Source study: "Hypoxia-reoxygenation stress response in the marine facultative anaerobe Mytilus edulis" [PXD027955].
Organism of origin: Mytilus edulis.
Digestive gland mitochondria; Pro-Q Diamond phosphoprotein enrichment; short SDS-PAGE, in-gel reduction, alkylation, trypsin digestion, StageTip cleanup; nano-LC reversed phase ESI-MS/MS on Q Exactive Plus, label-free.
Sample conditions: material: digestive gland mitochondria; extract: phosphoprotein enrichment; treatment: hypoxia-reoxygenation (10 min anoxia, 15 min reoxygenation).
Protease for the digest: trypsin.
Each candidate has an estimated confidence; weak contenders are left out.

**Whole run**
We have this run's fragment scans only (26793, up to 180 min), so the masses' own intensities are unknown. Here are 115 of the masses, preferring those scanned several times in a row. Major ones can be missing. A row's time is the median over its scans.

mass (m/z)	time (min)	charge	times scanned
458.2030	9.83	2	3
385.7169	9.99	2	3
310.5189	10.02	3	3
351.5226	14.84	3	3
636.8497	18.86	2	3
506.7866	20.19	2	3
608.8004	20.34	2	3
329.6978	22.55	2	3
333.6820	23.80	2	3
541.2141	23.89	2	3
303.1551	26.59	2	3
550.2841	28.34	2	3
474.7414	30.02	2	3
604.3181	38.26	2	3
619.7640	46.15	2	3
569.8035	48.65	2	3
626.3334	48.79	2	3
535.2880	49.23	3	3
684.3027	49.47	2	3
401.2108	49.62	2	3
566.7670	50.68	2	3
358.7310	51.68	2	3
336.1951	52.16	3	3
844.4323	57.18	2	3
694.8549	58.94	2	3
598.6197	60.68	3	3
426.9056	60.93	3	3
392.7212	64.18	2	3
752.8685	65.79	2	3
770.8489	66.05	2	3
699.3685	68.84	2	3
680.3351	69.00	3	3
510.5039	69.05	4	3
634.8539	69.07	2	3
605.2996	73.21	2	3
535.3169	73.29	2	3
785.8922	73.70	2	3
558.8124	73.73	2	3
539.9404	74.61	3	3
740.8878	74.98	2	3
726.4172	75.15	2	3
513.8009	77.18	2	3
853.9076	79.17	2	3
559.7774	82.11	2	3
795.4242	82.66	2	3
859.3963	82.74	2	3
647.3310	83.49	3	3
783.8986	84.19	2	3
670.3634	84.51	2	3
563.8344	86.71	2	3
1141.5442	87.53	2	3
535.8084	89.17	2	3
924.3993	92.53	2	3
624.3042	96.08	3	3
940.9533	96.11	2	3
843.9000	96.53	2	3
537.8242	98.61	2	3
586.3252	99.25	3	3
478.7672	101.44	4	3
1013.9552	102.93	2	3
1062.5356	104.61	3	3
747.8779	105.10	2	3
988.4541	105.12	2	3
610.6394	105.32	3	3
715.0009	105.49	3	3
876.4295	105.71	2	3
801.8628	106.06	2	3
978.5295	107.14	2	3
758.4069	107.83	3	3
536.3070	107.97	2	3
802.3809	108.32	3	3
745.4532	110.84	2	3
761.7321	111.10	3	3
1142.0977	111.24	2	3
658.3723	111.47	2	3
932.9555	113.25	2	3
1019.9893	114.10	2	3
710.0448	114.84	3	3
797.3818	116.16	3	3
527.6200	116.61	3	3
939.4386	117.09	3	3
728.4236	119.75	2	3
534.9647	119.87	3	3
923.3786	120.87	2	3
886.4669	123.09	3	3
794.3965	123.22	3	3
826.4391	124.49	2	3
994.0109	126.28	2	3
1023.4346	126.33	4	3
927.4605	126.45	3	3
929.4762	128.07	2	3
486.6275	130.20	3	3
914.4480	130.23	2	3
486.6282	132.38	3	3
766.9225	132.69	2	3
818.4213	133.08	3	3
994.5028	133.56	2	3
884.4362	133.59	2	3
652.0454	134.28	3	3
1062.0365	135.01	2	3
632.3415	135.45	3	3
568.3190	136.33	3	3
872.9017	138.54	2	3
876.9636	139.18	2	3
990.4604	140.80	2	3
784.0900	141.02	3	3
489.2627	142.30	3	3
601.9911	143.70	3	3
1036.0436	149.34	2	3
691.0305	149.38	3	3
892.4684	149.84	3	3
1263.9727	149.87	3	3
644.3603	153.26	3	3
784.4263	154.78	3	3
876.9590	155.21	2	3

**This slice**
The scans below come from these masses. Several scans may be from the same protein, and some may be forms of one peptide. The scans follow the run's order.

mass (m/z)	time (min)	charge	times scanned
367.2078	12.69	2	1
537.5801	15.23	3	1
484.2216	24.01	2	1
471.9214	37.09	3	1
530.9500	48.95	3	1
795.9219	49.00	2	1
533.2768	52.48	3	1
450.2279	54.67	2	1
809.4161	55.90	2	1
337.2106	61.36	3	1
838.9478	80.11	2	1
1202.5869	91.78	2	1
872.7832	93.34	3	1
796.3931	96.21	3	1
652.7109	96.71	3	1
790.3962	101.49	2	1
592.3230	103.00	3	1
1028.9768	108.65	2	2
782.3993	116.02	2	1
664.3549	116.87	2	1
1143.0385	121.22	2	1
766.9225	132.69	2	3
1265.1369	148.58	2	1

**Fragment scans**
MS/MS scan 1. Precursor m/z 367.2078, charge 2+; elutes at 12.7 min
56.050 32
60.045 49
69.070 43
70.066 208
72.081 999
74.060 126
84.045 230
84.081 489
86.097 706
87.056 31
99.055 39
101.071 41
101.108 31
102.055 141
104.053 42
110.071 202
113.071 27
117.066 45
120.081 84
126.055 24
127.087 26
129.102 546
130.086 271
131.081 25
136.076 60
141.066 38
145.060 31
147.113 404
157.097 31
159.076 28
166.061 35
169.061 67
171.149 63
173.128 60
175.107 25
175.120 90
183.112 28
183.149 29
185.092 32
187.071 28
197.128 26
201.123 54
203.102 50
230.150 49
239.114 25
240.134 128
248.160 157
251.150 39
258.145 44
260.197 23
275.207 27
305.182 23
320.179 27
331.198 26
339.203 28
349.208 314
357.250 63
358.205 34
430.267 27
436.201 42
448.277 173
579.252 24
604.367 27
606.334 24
Interpretation: EGVVTTK
Certainty: 0.95
Alternative assignments: -
Protein: oxoglutarate dehydrogenase (succinyl-transferring) (MEDL_47223, A0A8S3TLU8)
What each peak is:
72.08: V immonium
129.10: y1-H2O
84.08: K-NH3 immonium
147.11: y1
349.21: y3
130.09: y1-NH3
84.05: E-H2O immonium
448.28: y4
248.16: y2
102.06: a1
74.06: T immonium
169.06: b2-H2O
173.13: internal VT-CO
201.12: internal VT
203.10: internal TT
230.15: y2-H2O
258.15: a3
358.21: prec-H2O++
185.09: internal TT-H2O
101.11: K immonium
157.10: internal GV
159.08: a2
183.11: internal VT-H2O
187.07: b2
430.27: y4-H2O
604.37: y6
331.20: y3-H2O
175.11: internal TT-CO

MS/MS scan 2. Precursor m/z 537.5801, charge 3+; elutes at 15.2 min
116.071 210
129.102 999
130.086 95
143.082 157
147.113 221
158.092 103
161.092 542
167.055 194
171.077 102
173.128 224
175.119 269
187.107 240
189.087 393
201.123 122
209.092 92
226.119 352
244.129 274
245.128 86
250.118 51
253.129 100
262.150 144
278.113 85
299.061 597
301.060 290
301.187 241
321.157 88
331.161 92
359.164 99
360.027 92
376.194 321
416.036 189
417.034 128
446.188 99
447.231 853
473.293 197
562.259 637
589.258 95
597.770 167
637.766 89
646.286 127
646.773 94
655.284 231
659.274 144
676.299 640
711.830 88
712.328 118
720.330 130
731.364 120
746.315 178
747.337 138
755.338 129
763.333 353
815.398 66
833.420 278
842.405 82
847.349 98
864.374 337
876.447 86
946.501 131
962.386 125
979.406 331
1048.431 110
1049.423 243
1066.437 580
Interpretation: TSIDKSDTSNDANSR
Certainty: 0.99
Alternative assignments: -
Protein: DNAI1 (MEDL_55957, A0A8S3UJ48)
What each peak is:
447.23: y4
676.30: y6
562.26: y5
1066.44: y10
161.09: a2
189.09: b2
763.33: y7
864.37: y8
979.41: y9
376.19: y3
244.13: internal DK
175.12: y1
1049.42: y10-NH3
655.28: y12++
173.13: internal SI-CO
597.77: y11++
659.27: y6-NH3
262.15: y2
755.34: y14++
962.39: y9-NH3
201.12: internal SI
712.33: y13++ isotope
1048.43: y10-H2O
158.09: y1-NH3
171.08: b2-H2O
446.19: internal DKSD
359.16: y3-NH3
847.35: y8-NH3
589.26: y11-NH3++
646.77: y12-NH3++
331.16: internal DKS
711.83: y13++

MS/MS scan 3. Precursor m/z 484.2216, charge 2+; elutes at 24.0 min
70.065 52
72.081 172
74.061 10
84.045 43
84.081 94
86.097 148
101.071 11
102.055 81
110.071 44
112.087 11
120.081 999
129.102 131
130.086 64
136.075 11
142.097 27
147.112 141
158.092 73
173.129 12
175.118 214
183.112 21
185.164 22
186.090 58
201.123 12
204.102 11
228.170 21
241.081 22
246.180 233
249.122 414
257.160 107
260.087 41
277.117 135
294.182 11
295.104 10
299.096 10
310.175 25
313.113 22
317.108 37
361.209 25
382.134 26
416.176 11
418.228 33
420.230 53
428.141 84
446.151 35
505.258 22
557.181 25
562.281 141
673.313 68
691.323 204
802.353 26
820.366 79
Interpretation: FEEGSGDVK
Certainty: 0.99
Alternative assignments: -
Protein: oxoglutarate dehydrogenase (succinyl-transferring) (MEDL_47223, A0A8S3TLU8)
What each peak is:
120.08: F immonium
249.12: a2
246.18: y2
691.32: y7
72.08: V immonium
562.28: y6
147.11: y1
277.12: b2
129.10: y1-H2O
84.08: K-NH3 immonium
102.06: E immonium
820.37: y8
673.31: y7-H2O
130.09: y1-NH3
84.05: E-H2O immonium
260.09: internal SGD
317.11: internal GSGD
418.23: y4
802.35: y8-H2O
361.21: y3
505.26: y5
228.17: y2-H2O

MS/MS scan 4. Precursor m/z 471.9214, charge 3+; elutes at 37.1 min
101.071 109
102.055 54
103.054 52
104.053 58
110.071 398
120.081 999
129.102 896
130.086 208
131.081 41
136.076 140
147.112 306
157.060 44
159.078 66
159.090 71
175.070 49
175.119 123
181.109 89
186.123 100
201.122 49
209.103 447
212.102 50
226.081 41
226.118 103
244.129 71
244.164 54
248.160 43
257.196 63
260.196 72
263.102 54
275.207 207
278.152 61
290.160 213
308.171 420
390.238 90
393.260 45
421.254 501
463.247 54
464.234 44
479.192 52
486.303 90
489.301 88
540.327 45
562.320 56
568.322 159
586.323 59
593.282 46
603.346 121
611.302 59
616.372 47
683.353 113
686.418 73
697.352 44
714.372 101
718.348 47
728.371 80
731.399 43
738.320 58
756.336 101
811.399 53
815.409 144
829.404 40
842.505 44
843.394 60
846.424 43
Interpretation: HAVLFDQNVDKK
Certainty: 0.99
Alternative assignments: -
Protein: oxoglutarate dehydrogenase (succinyl-transferring) (MEDL_47223, A0A8S3TLU8)
What each peak is:
120.08: F immonium
129.10: y1-H2O
421.25: b4
209.10: b2
308.17: b3
110.07: H immonium
147.11: y1
290.16: b3-H2O
130.09: y1-NH3
275.21: y2
568.32: b5
603.35: y5
683.35: b6
101.07: Q immonium
714.37: y6-NH3
390.24: y3
181.11: a2
489.30: y4
244.13: internal DK
257.20: y2-H2O
586.32: y5-NH3
263.10: internal FD
811.40: b7
393.26: a4
540.33: a5
846.42: y7
731.40: y6
829.40: y7-NH3

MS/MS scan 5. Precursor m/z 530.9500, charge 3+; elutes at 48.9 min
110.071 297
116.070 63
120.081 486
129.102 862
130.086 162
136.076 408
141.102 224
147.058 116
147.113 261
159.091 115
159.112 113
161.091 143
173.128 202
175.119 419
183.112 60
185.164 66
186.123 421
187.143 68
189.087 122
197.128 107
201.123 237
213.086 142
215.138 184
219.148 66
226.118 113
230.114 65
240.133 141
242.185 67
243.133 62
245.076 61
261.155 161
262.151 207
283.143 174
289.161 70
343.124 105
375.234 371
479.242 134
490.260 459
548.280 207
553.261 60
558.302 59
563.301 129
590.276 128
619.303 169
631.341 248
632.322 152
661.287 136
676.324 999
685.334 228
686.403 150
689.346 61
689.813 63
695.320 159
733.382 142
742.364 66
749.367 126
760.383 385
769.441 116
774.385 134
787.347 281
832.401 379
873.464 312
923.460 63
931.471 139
Interpretation: KLTITETQGEDISR
Certainty: 0.99
Alternative assignments: -
Protein: DNAI1 (MEDL_55957, A0A8S3UJ48)
What each peak is:
676.32: y6
490.26: y4
175.12: y1
375.23: y3
262.15: y2
619.30: y5
686.40: b6
769.44: b7-H2O
242.19: b2

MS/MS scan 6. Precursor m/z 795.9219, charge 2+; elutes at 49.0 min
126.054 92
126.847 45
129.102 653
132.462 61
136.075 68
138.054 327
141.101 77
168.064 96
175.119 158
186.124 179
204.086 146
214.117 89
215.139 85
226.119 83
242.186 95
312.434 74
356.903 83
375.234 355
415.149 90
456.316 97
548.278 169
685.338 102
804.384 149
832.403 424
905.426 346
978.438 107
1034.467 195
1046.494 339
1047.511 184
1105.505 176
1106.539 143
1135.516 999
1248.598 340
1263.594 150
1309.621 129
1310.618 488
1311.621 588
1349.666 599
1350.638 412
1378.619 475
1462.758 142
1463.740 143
The same neutral mass as scan 5, in a different charge state and at about the same time. Recurring here: scan 5's b2, y1 and y3.
Interpretation: KLTITETQGEDISR
Certainty: 0.99
Alternative assignments: -
Protein: DNAI1 (MEDL_55957, A0A8S3UJ48)
What each peak is:
1135.52: y10
1349.67: y12
375.23: y3
905.43: y8
1248.60: y11
1034.47: y9
175.12: y1
804.38: y7
1462.76: y13
456.32: b4
242.19: b2

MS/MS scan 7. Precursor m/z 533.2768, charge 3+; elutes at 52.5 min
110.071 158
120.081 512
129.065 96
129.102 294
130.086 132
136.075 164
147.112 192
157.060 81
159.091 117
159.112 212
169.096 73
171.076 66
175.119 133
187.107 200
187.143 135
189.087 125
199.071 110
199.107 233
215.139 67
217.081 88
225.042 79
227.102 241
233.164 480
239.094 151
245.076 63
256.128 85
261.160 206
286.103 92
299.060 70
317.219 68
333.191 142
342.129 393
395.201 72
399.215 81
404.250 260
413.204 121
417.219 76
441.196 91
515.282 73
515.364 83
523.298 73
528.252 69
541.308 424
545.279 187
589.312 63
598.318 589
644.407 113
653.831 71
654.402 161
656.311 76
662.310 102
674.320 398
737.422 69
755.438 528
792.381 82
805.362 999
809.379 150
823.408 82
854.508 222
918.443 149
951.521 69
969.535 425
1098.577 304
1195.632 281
Interpretation: VSSEPEDVTIHSGLK
Certainty: 0.90
Alternative assignments: -
Protein: oxoglutarate dehydrogenase (succinyl-transferring) (MEDL_47223, A0A8S3TLU8)
What each peak is:
598.32: y11++
755.44: y7
969.54: y9
541.31: y5
342.13: internal PED
1098.58: y10
129.10: y1-H2O
1195.63: y11
404.25: y4
854.51: y8
159.11: y3++
187.11: b2
147.11: y1
110.07: H immonium
130.09: y1-NH3
441.20: internal PEDV
256.13: b3-H2O
169.10: b2-H2O
523.30: y5-H2O
395.20: internal IHSG
653.83: y12-H2O++
951.52: y9-H2O
737.42: y7-H2O
317.22: y3
589.31: y11-H2O++

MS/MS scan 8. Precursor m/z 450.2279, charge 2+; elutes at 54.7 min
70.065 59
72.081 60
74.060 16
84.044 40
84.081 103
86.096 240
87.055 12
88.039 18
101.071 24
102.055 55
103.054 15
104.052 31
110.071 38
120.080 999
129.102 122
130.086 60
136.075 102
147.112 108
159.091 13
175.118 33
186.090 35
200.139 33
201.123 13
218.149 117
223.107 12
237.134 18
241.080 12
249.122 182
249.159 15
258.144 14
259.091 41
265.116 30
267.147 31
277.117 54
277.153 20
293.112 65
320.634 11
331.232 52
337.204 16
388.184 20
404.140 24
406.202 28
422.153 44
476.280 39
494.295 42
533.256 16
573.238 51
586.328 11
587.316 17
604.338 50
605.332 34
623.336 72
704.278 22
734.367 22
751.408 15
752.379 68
Interpretation: FEEYLAK
Certainty: 0.99
Alternative assignments: -
Protein: oxoglutarate dehydrogenase (succinyl-transferring) (MEDL_47223, A0A8S3TLU8)
What each peak is:
120.08: F immonium
86.10: L/I immonium
249.12: a2
129.10: y1-H2O
218.15: y2
147.11: y1
84.08: K-NH3 immonium
136.08: Y immonium
623.34: y5
752.38: y6
293.11: internal EY
130.09: y1-NH3
102.06: E immonium
277.12: b2
331.23: y3
422.15: internal EEY
494.30: y4
259.09: internal EE
84.04: E-H2O immonium
605.33: y5-H2O
200.14: y2-H2O
265.12: internal EY-CO
404.14: internal EEY-H2O
734.37: y6-H2O
277.15: internal YL
249.16: internal YL-CO
201.12: y2-NH3
241.08: internal EE-H2O

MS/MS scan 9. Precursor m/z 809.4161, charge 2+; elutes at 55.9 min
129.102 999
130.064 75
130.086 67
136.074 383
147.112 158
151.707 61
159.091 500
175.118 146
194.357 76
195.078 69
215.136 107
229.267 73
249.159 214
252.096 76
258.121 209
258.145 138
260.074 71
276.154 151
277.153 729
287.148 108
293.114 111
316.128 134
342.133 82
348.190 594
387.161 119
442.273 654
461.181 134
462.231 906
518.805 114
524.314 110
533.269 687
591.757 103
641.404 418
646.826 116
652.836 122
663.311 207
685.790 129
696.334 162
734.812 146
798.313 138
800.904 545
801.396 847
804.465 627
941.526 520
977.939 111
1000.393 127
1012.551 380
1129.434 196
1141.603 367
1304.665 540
Interpretation: none found

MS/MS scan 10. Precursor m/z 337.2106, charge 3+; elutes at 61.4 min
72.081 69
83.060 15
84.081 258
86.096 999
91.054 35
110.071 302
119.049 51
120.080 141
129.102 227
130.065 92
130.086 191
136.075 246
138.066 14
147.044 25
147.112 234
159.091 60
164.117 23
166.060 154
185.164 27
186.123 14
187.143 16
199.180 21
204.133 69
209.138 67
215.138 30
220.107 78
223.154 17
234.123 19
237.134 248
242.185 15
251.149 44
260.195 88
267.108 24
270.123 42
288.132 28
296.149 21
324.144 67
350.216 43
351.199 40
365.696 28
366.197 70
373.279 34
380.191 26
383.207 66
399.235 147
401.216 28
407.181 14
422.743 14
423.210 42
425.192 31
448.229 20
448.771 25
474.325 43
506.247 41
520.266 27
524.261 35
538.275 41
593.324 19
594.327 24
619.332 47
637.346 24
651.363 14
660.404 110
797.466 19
Interpretation: IVHWTIIK
Certainty: 0.99
Alternative assignments: -
Protein: DNAI1 (MEDL_55957, A0A8S3UJ48)
What each peak is:
86.10: L/I immonium
110.07: H immonium
84.08: K-NH3 immonium
237.13: internal VH
147.11: y1
129.10: y1-H2O
130.09: y1-NH3
399.24: y6++
660.40: y5
260.20: y2
72.08: V immonium
209.14: internal VH-CO
324.14: internal HW
383.21: internal WTI-H2O
159.09: W immonium
619.33: b5-H2O
474.33: y4
350.22: b3
270.12: internal WT-H2O
423.21: internal VHW
538.28: internal HWTI
524.26: internal VHWT
373.28: y3
425.19: internal HWT
215.14: internal TI
288.13: internal WT
401.22: internal WTI
185.16: a2
448.77: y7++
637.35: b5
296.15: internal HW-CO
797.47: y6
187.14: y3++
242.19: y2-H2O
407.18: internal HWT-H2O

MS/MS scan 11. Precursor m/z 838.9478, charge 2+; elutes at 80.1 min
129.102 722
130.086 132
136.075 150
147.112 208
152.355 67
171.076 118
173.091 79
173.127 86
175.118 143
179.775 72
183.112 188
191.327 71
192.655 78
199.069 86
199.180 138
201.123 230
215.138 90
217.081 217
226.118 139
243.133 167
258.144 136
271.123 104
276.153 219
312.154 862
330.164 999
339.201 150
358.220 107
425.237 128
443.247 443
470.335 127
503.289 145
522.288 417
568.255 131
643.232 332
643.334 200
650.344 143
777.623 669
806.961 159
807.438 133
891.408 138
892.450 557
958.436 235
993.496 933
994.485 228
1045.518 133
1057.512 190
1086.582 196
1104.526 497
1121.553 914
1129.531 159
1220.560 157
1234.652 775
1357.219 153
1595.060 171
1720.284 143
Interpretation: ISELLQTNQQFVEK
Certainty: 0.99
Alternative assignments: -
Protein: peptidylprolyl isomerase (MEDL_49013, A0A8S3TYQ9)
What each peak is:
330.16: b3
993.50: y8
1121.55: y9
312.15: b3-H2O
129.10: y1-H2O
892.45: y7
1104.53: y9-NH3
443.25: b4
522.29: y4
201.12: b2
276.15: y2
217.08: internal SE
147.11: y1
183.11: b2-H2O
243.13: internal EL
650.34: y5
258.14: y2-H2O
130.09: y1-NH3
425.24: b4-H2O
215.14: internal EL-CO
173.13: a2
199.07: internal SE-H2O

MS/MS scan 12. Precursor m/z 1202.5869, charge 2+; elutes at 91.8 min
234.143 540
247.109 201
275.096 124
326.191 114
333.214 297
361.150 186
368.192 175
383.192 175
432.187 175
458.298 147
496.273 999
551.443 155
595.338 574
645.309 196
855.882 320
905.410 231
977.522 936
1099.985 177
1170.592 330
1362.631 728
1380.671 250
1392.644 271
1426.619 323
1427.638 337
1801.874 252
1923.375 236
Interpretation: M[+15.9949]VNAPVFHVNADDPDAVVYVSK via the M+1 peak
Certainty: 0.90
Alternative assignments: -
Protein: oxoglutarate dehydrogenase (succinyl-transferring) (MEDL_47223, A0A8S3TLU8)
What each peak is:
496.27: y4
977.52: y9
1362.63: b13-CH4SO
595.34: y5
234.14: y2
1426.62: b13
333.21: y3
1392.64: y13
247.11: b2
361.15: b3
383.19: internal PDAV
368.19: b4-CH4SO
432.19: b4

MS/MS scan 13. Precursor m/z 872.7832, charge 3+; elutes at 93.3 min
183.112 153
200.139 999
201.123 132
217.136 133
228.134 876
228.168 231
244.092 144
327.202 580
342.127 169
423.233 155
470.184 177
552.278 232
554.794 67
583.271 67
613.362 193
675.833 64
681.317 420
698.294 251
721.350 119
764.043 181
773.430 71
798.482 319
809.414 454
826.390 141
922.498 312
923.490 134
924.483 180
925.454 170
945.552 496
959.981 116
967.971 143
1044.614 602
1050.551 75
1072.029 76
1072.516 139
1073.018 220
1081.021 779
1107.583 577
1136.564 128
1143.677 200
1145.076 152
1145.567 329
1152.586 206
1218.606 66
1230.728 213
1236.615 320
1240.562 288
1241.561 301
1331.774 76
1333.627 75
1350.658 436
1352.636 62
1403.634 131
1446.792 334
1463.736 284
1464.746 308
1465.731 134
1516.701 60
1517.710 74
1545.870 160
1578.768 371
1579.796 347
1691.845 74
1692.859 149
Interpretation: NLVKPEDQLDLNEGQLKEEFTR via the M+1 peak
Certainty: 0.99
Alternative assignments: -
Protein: DNAI1 (MEDL_55957, A0A8S3UJ48)
What each peak is:
200.14: a2
228.13: b2
1081.02: y18++
327.20: b3
1107.58: y9
809.41: y6
1350.66: y11
681.32: y5
1578.77: y13
1236.62: y10
922.50: y7
1464.75: y12 isotope
1463.74: y12
698.29: internal PEDQLD
552.28: y4
228.17: internal VK
1073.02: y18-NH3++ isotope
1152.59: b10
924.48: b8
470.18: internal PEDQ
342.13: internal PED
423.23: y3
1145.08: y19++
1692.86: y14 isotope
244.09: internal DQ
967.97: y16++
1072.52: y18-NH3++
1136.56: y19-NH3++
1050.55: y8
1333.63: y11-NH3
1691.85: y14
583.27: internal PEDQL
1218.61: y10-H2O
675.83: y11++

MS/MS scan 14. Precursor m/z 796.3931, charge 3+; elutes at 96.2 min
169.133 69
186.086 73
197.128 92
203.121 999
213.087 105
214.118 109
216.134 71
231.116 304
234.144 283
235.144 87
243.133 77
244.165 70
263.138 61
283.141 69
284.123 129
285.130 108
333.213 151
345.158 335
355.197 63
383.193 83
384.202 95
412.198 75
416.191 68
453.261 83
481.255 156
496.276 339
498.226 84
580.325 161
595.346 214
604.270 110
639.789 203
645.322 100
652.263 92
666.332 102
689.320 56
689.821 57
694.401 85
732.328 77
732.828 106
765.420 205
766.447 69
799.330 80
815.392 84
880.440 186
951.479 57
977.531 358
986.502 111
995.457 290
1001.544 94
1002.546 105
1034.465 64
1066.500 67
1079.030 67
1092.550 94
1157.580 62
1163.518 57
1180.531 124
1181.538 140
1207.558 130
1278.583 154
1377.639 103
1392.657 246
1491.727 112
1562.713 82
Interpretation: MVNAPVFHVNADDPDAVVYVSK
Certainty: 0.99
Alternative assignments: -
Protein: oxoglutarate dehydrogenase (succinyl-transferring) (MEDL_47223, A0A8S3TLU8)
What each peak is:
203.12: a2
977.53: y9
496.28: y4
345.16: b3
231.12: b2
234.14: y2
1392.66: y13
595.35: y5
580.33: internal PVFHV
481.26: internal PVFH
1278.58: b12-NH3
333.21: y3
284.12: internal PDA
1491.73: y14
986.50: y18++
214.12: internal VN
213.09: internal DP
645.32: internal PDAVVY
384.20: internal VFH
1092.55: y10
197.13: internal PV
235.14: internal VY-CO
383.19: internal PDAV
186.09: internal NA
216.13: y2-H2O
283.14: internal NAP
169.13: internal PV-CO
416.19: b4
1079.03: y20++
263.14: internal VY

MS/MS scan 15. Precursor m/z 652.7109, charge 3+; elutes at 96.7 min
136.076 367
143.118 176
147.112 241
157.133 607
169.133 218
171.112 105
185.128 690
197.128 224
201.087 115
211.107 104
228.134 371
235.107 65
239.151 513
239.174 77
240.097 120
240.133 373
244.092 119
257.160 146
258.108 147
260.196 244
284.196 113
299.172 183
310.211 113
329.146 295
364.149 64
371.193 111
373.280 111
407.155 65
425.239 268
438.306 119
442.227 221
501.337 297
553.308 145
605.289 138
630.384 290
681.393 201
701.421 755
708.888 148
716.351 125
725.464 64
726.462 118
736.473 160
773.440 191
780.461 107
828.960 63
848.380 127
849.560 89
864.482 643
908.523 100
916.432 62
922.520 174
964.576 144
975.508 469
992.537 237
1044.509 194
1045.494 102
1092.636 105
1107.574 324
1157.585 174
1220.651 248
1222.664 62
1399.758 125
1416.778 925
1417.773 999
Interpretation: IAVQKPVLDQYAEQLIK
Certainty: 0.99
Alternative assignments: -
Protein: oxoglutarate dehydrogenase (succinyl-transferring) (MEDL_47223, A0A8S3TLU8)
What each peak is:
1417.77: y12 isotope
1416.78: y12
701.42: y6
185.13: b2
864.48: y7
157.13: a2
975.51: y8-NH3
228.13: internal VQ
136.08: Y immonium
1107.57: y9
501.34: y4
329.15: internal AEQ
630.38: y5
425.24: internal PVLD
1220.65: y10
260.20: y2
147.11: y1
992.54: y8
197.13: internal PV
442.23: internal AEQL
169.13: internal PV-CO
299.17: internal AVQ
143.12: internal AV-CO
736.47: b7
708.89: y12++
258.11: internal EQ
257.16: internal QK
964.58: b9
1399.76: y12-NH3
240.10: internal EQ-H2O
244.09: internal DQ
438.31: internal KPVL
201.09: internal AE
310.21: internal PVL
284.20: b3
371.19: internal EQL
373.28: y3
171.11: internal AV
1092.64: b10
849.56: b8
235.11: internal YA
407.16: internal DQY
364.15: internal YAE

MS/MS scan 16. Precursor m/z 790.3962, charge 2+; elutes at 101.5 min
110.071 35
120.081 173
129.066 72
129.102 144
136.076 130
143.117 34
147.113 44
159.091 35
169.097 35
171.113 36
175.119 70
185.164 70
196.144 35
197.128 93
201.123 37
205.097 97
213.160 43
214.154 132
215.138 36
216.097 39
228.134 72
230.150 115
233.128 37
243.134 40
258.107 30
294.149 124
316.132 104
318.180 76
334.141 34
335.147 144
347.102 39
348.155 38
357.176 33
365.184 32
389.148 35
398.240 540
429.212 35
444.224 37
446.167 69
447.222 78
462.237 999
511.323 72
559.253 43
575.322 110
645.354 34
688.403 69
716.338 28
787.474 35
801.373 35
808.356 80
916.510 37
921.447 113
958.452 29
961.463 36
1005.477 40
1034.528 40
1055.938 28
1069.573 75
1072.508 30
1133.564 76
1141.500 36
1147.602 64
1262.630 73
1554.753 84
Interpretation: FGLEGC[+57.0215]EVLIPAM[+15.9949]K
Certainty: 0.99
Alternative assignments: -
Protein: oxoglutarate dehydrogenase (succinyl-transferring) (MEDL_47223, A0A8S3TLU8)
What each peak is:
462.24: y4
398.24: y4-CH4SO
120.08: F immonium
129.10: y1-H2O
294.15: y2
230.15: y2-CH4SO
575.32: y5
316.13: internal PAM[+15.9949]
205.10: b2
447.22: b4
1133.56: y10
318.18: b3
1069.57: y10-CH4SO
1262.63: y11
511.32: y5-CH4SO
446.17: internal GC[+57.0215]EV
688.40: y6
147.11: y1
1005.48: b9
347.10: internal EGC[+57.0215]
348.16: y3-NH3
444.22: y4-H2O
916.51: y8
389.15: internal C[+57.0215]EV
787.47: y7
429.21: b4-H2O
357.18: internal GLEG
365.18: y3

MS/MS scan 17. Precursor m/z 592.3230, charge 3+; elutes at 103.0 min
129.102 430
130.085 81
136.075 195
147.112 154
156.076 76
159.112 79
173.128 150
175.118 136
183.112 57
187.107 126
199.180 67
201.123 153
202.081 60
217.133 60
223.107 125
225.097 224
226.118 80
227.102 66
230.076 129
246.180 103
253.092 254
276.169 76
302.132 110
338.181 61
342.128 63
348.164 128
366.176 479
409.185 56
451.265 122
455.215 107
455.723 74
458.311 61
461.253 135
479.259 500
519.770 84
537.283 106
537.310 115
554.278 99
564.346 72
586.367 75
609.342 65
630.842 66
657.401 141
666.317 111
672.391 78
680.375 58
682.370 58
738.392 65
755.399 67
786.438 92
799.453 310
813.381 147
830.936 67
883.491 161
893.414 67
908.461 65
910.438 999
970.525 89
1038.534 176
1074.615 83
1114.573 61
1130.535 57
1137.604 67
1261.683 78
Interpretation: unassigned

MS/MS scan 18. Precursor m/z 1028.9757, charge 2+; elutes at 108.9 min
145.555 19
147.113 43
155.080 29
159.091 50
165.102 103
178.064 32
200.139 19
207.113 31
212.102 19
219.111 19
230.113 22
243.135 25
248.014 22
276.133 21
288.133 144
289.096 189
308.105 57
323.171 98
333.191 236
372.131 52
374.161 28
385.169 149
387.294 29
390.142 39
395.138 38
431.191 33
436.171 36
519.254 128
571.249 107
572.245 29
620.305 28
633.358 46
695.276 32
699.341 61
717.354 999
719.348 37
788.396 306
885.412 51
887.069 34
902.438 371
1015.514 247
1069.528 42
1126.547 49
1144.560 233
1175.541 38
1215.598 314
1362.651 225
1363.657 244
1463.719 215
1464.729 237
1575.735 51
Interpretation: ASFC[+57.0215]QTFAEINAPTGEWK
Certainty: 0.99
Alternative assignments: -
Protein: Uncharacterized protein (MEDL_11222, A0A8S3QT49)
What each peak is:
717.35: y6
902.44: y8
1215.60: y11
788.40: y7
1015.51: y9
1363.66: y12 isotope
1464.73: y13 isotope
333.19: y2
1144.56: y10
1362.65: y12
1463.72: y13
289.10: internal C[+57.0215]Q
385.17: internal PTGE
288.13: b3-H2O
519.25: y4
571.25: internal PTGEW
699.34: y6-H2O
308.11: internal FC[+57.0215]
372.13: internal C[+57.0215]QT-H2O
885.41: y8-NH3
159.09: W immonium
1126.55: y10-H2O
147.11: y1
390.14: internal C[+57.0215]QT
395.14: internal SFC[+57.0215]
695.28: b6
620.31: y5
243.14: internal EI
230.11: internal QT
219.11: internal FA
212.10: internal QT-H2O

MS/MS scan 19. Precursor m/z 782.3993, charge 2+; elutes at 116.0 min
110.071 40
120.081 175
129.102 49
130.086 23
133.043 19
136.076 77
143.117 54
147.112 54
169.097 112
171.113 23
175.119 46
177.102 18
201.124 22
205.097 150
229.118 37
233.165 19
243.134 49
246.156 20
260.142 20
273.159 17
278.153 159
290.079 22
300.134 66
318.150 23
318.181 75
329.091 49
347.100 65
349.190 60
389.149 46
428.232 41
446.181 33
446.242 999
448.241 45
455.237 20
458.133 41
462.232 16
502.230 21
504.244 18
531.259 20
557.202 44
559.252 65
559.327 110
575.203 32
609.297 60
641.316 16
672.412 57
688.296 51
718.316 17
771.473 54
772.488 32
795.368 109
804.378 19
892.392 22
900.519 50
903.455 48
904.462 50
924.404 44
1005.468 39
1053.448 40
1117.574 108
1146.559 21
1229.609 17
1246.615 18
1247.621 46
Relative to scan 16, the neutral mass is about 15.99 Da lighter. Recurring here: that scan's b2, b3, b9 and y1. Moved by the same mass: scan 16's y2 to 278.15, y3 to 349.19, y4 to 446.24, y5 to 559.33, y6 to 672.41.
Interpretation: FGLEGC[+57.0215]EVLIPAMK
Certainty: 0.99
Alternative assignments: -
Protein: oxoglutarate dehydrogenase (succinyl-transferring) (MEDL_47223, A0A8S3TLU8)
What each peak is:
446.24: y4
120.08: F immonium
278.15: y2
205.10: b2
169.10: internal PA
559.33: y5
1117.57: y10
318.18: b3
347.10: internal EGC[+57.0215]
349.19: y3
672.41: y6
143.12: internal GL-CO
147.11: y1
771.47: y7
900.52: y8
329.09: internal EGC[+57.0215]-H2O
129.10: y1-H2O
243.13: internal LE
389.15: internal C[+57.0215]EV
428.23: y4-H2O
1005.47: b9
229.12: internal EV
130.09: y1-NH3
171.11: internal GL
201.12: internal EV-CO
892.39: b8
290.08: internal C[+57.0215]E
502.23: internal C[+57.0215]EVL
260.14: y2-H2O
133.04: C(cam) immonium
1246.62: y11
504.24: b5
177.10: a2

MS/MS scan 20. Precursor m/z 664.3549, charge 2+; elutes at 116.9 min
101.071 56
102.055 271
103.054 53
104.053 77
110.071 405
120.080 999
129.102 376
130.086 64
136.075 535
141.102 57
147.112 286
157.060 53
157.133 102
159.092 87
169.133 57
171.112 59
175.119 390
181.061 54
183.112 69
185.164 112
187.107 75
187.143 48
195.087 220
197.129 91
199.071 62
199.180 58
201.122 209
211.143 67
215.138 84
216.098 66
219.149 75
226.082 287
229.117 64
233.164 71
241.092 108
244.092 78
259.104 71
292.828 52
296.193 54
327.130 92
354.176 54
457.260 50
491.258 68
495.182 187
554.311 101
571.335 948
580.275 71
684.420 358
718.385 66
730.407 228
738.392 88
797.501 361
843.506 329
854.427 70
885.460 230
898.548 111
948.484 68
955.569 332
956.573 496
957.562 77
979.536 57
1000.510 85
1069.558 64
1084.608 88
Interpretation: ENEGTLLPLWR
Certainty: 0.99
Alternative assignments: -
Protein: DNAI1 (MEDL_55957, A0A8S3UJ48)
What each peak is:
571.34: y4
175.12: y1
797.50: y6
684.42: y5
955.57: y8
226.08: b2-H2O
102.06: a1
898.55: y7
554.31: y4-NH3
1084.61: y9
159.09: W immonium
244.09: b2
854.43: b8
216.10: a2
457.26: y3-NH3

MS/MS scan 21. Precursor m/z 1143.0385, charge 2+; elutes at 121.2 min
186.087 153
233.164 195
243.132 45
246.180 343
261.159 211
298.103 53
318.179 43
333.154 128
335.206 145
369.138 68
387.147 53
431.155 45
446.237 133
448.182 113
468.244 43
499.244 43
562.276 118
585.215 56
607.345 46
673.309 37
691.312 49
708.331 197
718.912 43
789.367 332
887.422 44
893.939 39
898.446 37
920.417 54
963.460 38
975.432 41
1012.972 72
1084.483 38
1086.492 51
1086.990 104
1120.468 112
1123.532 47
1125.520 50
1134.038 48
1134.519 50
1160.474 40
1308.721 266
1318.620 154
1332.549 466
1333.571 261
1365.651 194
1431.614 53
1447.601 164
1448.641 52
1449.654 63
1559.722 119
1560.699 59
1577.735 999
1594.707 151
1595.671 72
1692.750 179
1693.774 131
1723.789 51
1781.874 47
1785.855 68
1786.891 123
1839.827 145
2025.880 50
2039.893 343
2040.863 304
Interpretation: LFGQFDPDLERFEEGSGDVK
Certainty: 0.99
Alternative assignments: -
Protein: oxoglutarate dehydrogenase (succinyl-transferring) (MEDL_47223, A0A8S3TLU8)
What each peak is:
1577.74: y14
246.18: y2
2039.89: b18
789.37: y14++
261.16: b2
708.33: b6
233.16: a2
1365.65: y12
1692.75: y15
1318.62: b11
186.09: internal GQ
1839.83: y16
446.24: b4
333.15: internal FGQ
1559.72: y14-H2O
562.28: y6
448.18: internal GQFD
1086.99: y19++ isotope
1560.70: y14-NH3
920.42: b8
1723.79: b14
1086.49: y19++
1134.52: prec-NH3++
691.31: b6-NH3
1134.04: prec-H2O++
1123.53: y10
243.13: internal LE
318.18: b3
975.43: y17-H2O++
673.31: y7-H2O

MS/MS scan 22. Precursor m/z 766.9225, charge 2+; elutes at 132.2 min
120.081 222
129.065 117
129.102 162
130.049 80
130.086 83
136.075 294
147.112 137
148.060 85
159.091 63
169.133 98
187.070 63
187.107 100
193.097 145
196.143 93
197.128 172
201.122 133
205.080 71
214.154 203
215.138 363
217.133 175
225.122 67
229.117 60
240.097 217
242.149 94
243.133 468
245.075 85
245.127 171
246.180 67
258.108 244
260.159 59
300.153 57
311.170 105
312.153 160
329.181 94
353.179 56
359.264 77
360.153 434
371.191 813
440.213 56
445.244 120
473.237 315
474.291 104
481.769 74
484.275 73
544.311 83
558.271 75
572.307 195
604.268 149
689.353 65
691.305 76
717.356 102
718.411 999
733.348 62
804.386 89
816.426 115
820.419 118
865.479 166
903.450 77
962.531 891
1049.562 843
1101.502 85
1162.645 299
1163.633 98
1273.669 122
Interpretation: IEQISPFPFDLVK
Certainty: 0.99
Alternative assignments: -
Protein: oxoglutarate dehydrogenase (succinyl-transferring) (MEDL_47223, A0A8S3TLU8)
What each peak is:
718.41: y6
962.53: y8
1049.56: y9
371.19: b3
243.13: b2
360.15: internal PFD
215.14: a2
473.24: internal PFDL
1162.65: y10
258.11: internal EQ
120.08: F immonium
240.10: internal EQ-H2O
214.15: internal QI-CO
572.31: internal PFDLV
217.13: internal PF-CO
245.13: internal PF
865.48: y7
129.10: y1-H2O
147.11: y1
201.12: internal IS
1273.67: y11-NH3
445.24: internal ISPF
311.17: internal QIS-H2O
474.29: y4
717.36: internal PFPFDL
329.18: internal QIS
242.15: internal QI
130.09: y1-NH3
359.26: y3
481.77: y8++
484.28: b4
225.12: b2-H2O
246.18: y2
229.12: internal DL
353.18: b3-H2O

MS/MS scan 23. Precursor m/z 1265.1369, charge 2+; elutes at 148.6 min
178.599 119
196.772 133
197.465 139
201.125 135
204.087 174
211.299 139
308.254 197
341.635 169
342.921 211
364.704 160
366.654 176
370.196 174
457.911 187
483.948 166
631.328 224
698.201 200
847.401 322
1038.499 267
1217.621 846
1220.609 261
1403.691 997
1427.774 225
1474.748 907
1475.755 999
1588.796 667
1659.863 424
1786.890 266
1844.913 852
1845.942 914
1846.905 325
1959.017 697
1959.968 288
Interpretation: QADWALGEALAWGSLLSEGYHVR
Certainty: 0.90
Alternative assignments: -
Protein: oxoglutarate dehydrogenase (succinyl-transferring) (MEDL_47223, A0A8S3TLU8)
What each peak is:
1475.76: y13 isotope
1403.69: y12
1474.75: y13
1844.91: y17
1217.62: y11
847.40: y7
631.33: y5

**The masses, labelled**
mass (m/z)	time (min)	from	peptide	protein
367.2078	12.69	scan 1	EGVVTTK	oxoglutarate dehydrogenase (succinyl-transferring) (A0A8S3TLU8)
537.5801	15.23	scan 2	TSIDKSDTSNDANSR	DNAI1 (A0A8S3UJ48)
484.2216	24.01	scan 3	FEEGSGDVK	oxoglutarate dehydrogenase (succinyl-transferring) (A0A8S3TLU8)
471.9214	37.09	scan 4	HAVLFDQNVDKK	oxoglutarate dehydrogenase (succinyl-transferring) (A0A8S3TLU8)
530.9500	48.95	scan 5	KLTITETQGEDISR	DNAI1 (A0A8S3UJ48)
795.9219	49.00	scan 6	KLTITETQGEDISR	DNAI1 (A0A8S3UJ48)
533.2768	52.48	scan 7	VSSEPEDVTIHSGLK	oxoglutarate dehydrogenase (succinyl-transferring) (A0A8S3TLU8)
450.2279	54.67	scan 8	FEEYLAK	oxoglutarate dehydrogenase (succinyl-transferring) (A0A8S3TLU8)
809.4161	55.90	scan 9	no label	-
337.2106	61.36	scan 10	IVHWTIIK	DNAI1 (A0A8S3UJ48)
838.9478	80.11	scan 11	ISELLQTNQQFVEK	peptidylprolyl isomerase (A0A8S3TYQ9)
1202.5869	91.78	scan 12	M[+15.9949]VNAPVFHVNADDPDAVVYVSK via the M+1 peak	oxoglutarate dehydrogenase (succinyl-transferring) (A0A8S3TLU8)
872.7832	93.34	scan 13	NLVKPEDQLDLNEGQLKEEFTR via the M+1 peak	DNAI1 (A0A8S3UJ48)
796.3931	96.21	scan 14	MVNAPVFHVNADDPDAVVYVSK	oxoglutarate dehydrogenase (succinyl-transferring) (A0A8S3TLU8)
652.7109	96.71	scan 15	IAVQKPVLDQYAEQLIK	oxoglutarate dehydrogenase (succinyl-transferring) (A0A8S3TLU8)
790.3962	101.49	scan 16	FGLEGC[+57.0215]EVLIPAM[+15.9949]K	oxoglutarate dehydrogenase (succinyl-transferring) (A0A8S3TLU8)
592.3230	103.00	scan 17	no label	-
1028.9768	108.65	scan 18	ASFC[+57.0215]QTFAEINAPTGEWK	Uncharacterized protein (A0A8S3QT49)
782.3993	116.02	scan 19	FGLEGC[+57.0215]EVLIPAMK	oxoglutarate dehydrogenase (succinyl-transferring) (A0A8S3TLU8)
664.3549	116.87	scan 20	ENEGTLLPLWR	DNAI1 (A0A8S3UJ48)
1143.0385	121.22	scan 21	LFGQFDPDLERFEEGSGDVK	oxoglutarate dehydrogenase (succinyl-transferring) (A0A8S3TLU8)
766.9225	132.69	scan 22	IEQISPFPFDLVK	oxoglutarate dehydrogenase (succinyl-transferring) (A0A8S3TLU8)
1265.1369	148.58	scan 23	QADWALGEALAWGSLLSEGYHVR	oxoglutarate dehydrogenase (succinyl-transferring) (A0A8S3TLU8)

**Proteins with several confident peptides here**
- Scans 1, 3, 4, 7, 8, 12, 14, 15, 16, 19, 21, 22 and 23: 11 peptides of oxoglutarate dehydrogenase (succinyl-transferring) (MEDL_47223, A0A8S3TLU8). These scans cover residues 18-24, 32-45, 83-102, 221-242, 284-307, 375-389, 403-425, 440-451 and 682-694 of its 774 residues.
- Scans 2, 5, 6, 10, 13 and 20: 5 peptides of DNAI1 (MEDL_55957, A0A8S3UJ48). These scans cover residues 66-87, 277-290, 326-336, 470-477 and 584-598 of its 731 residues.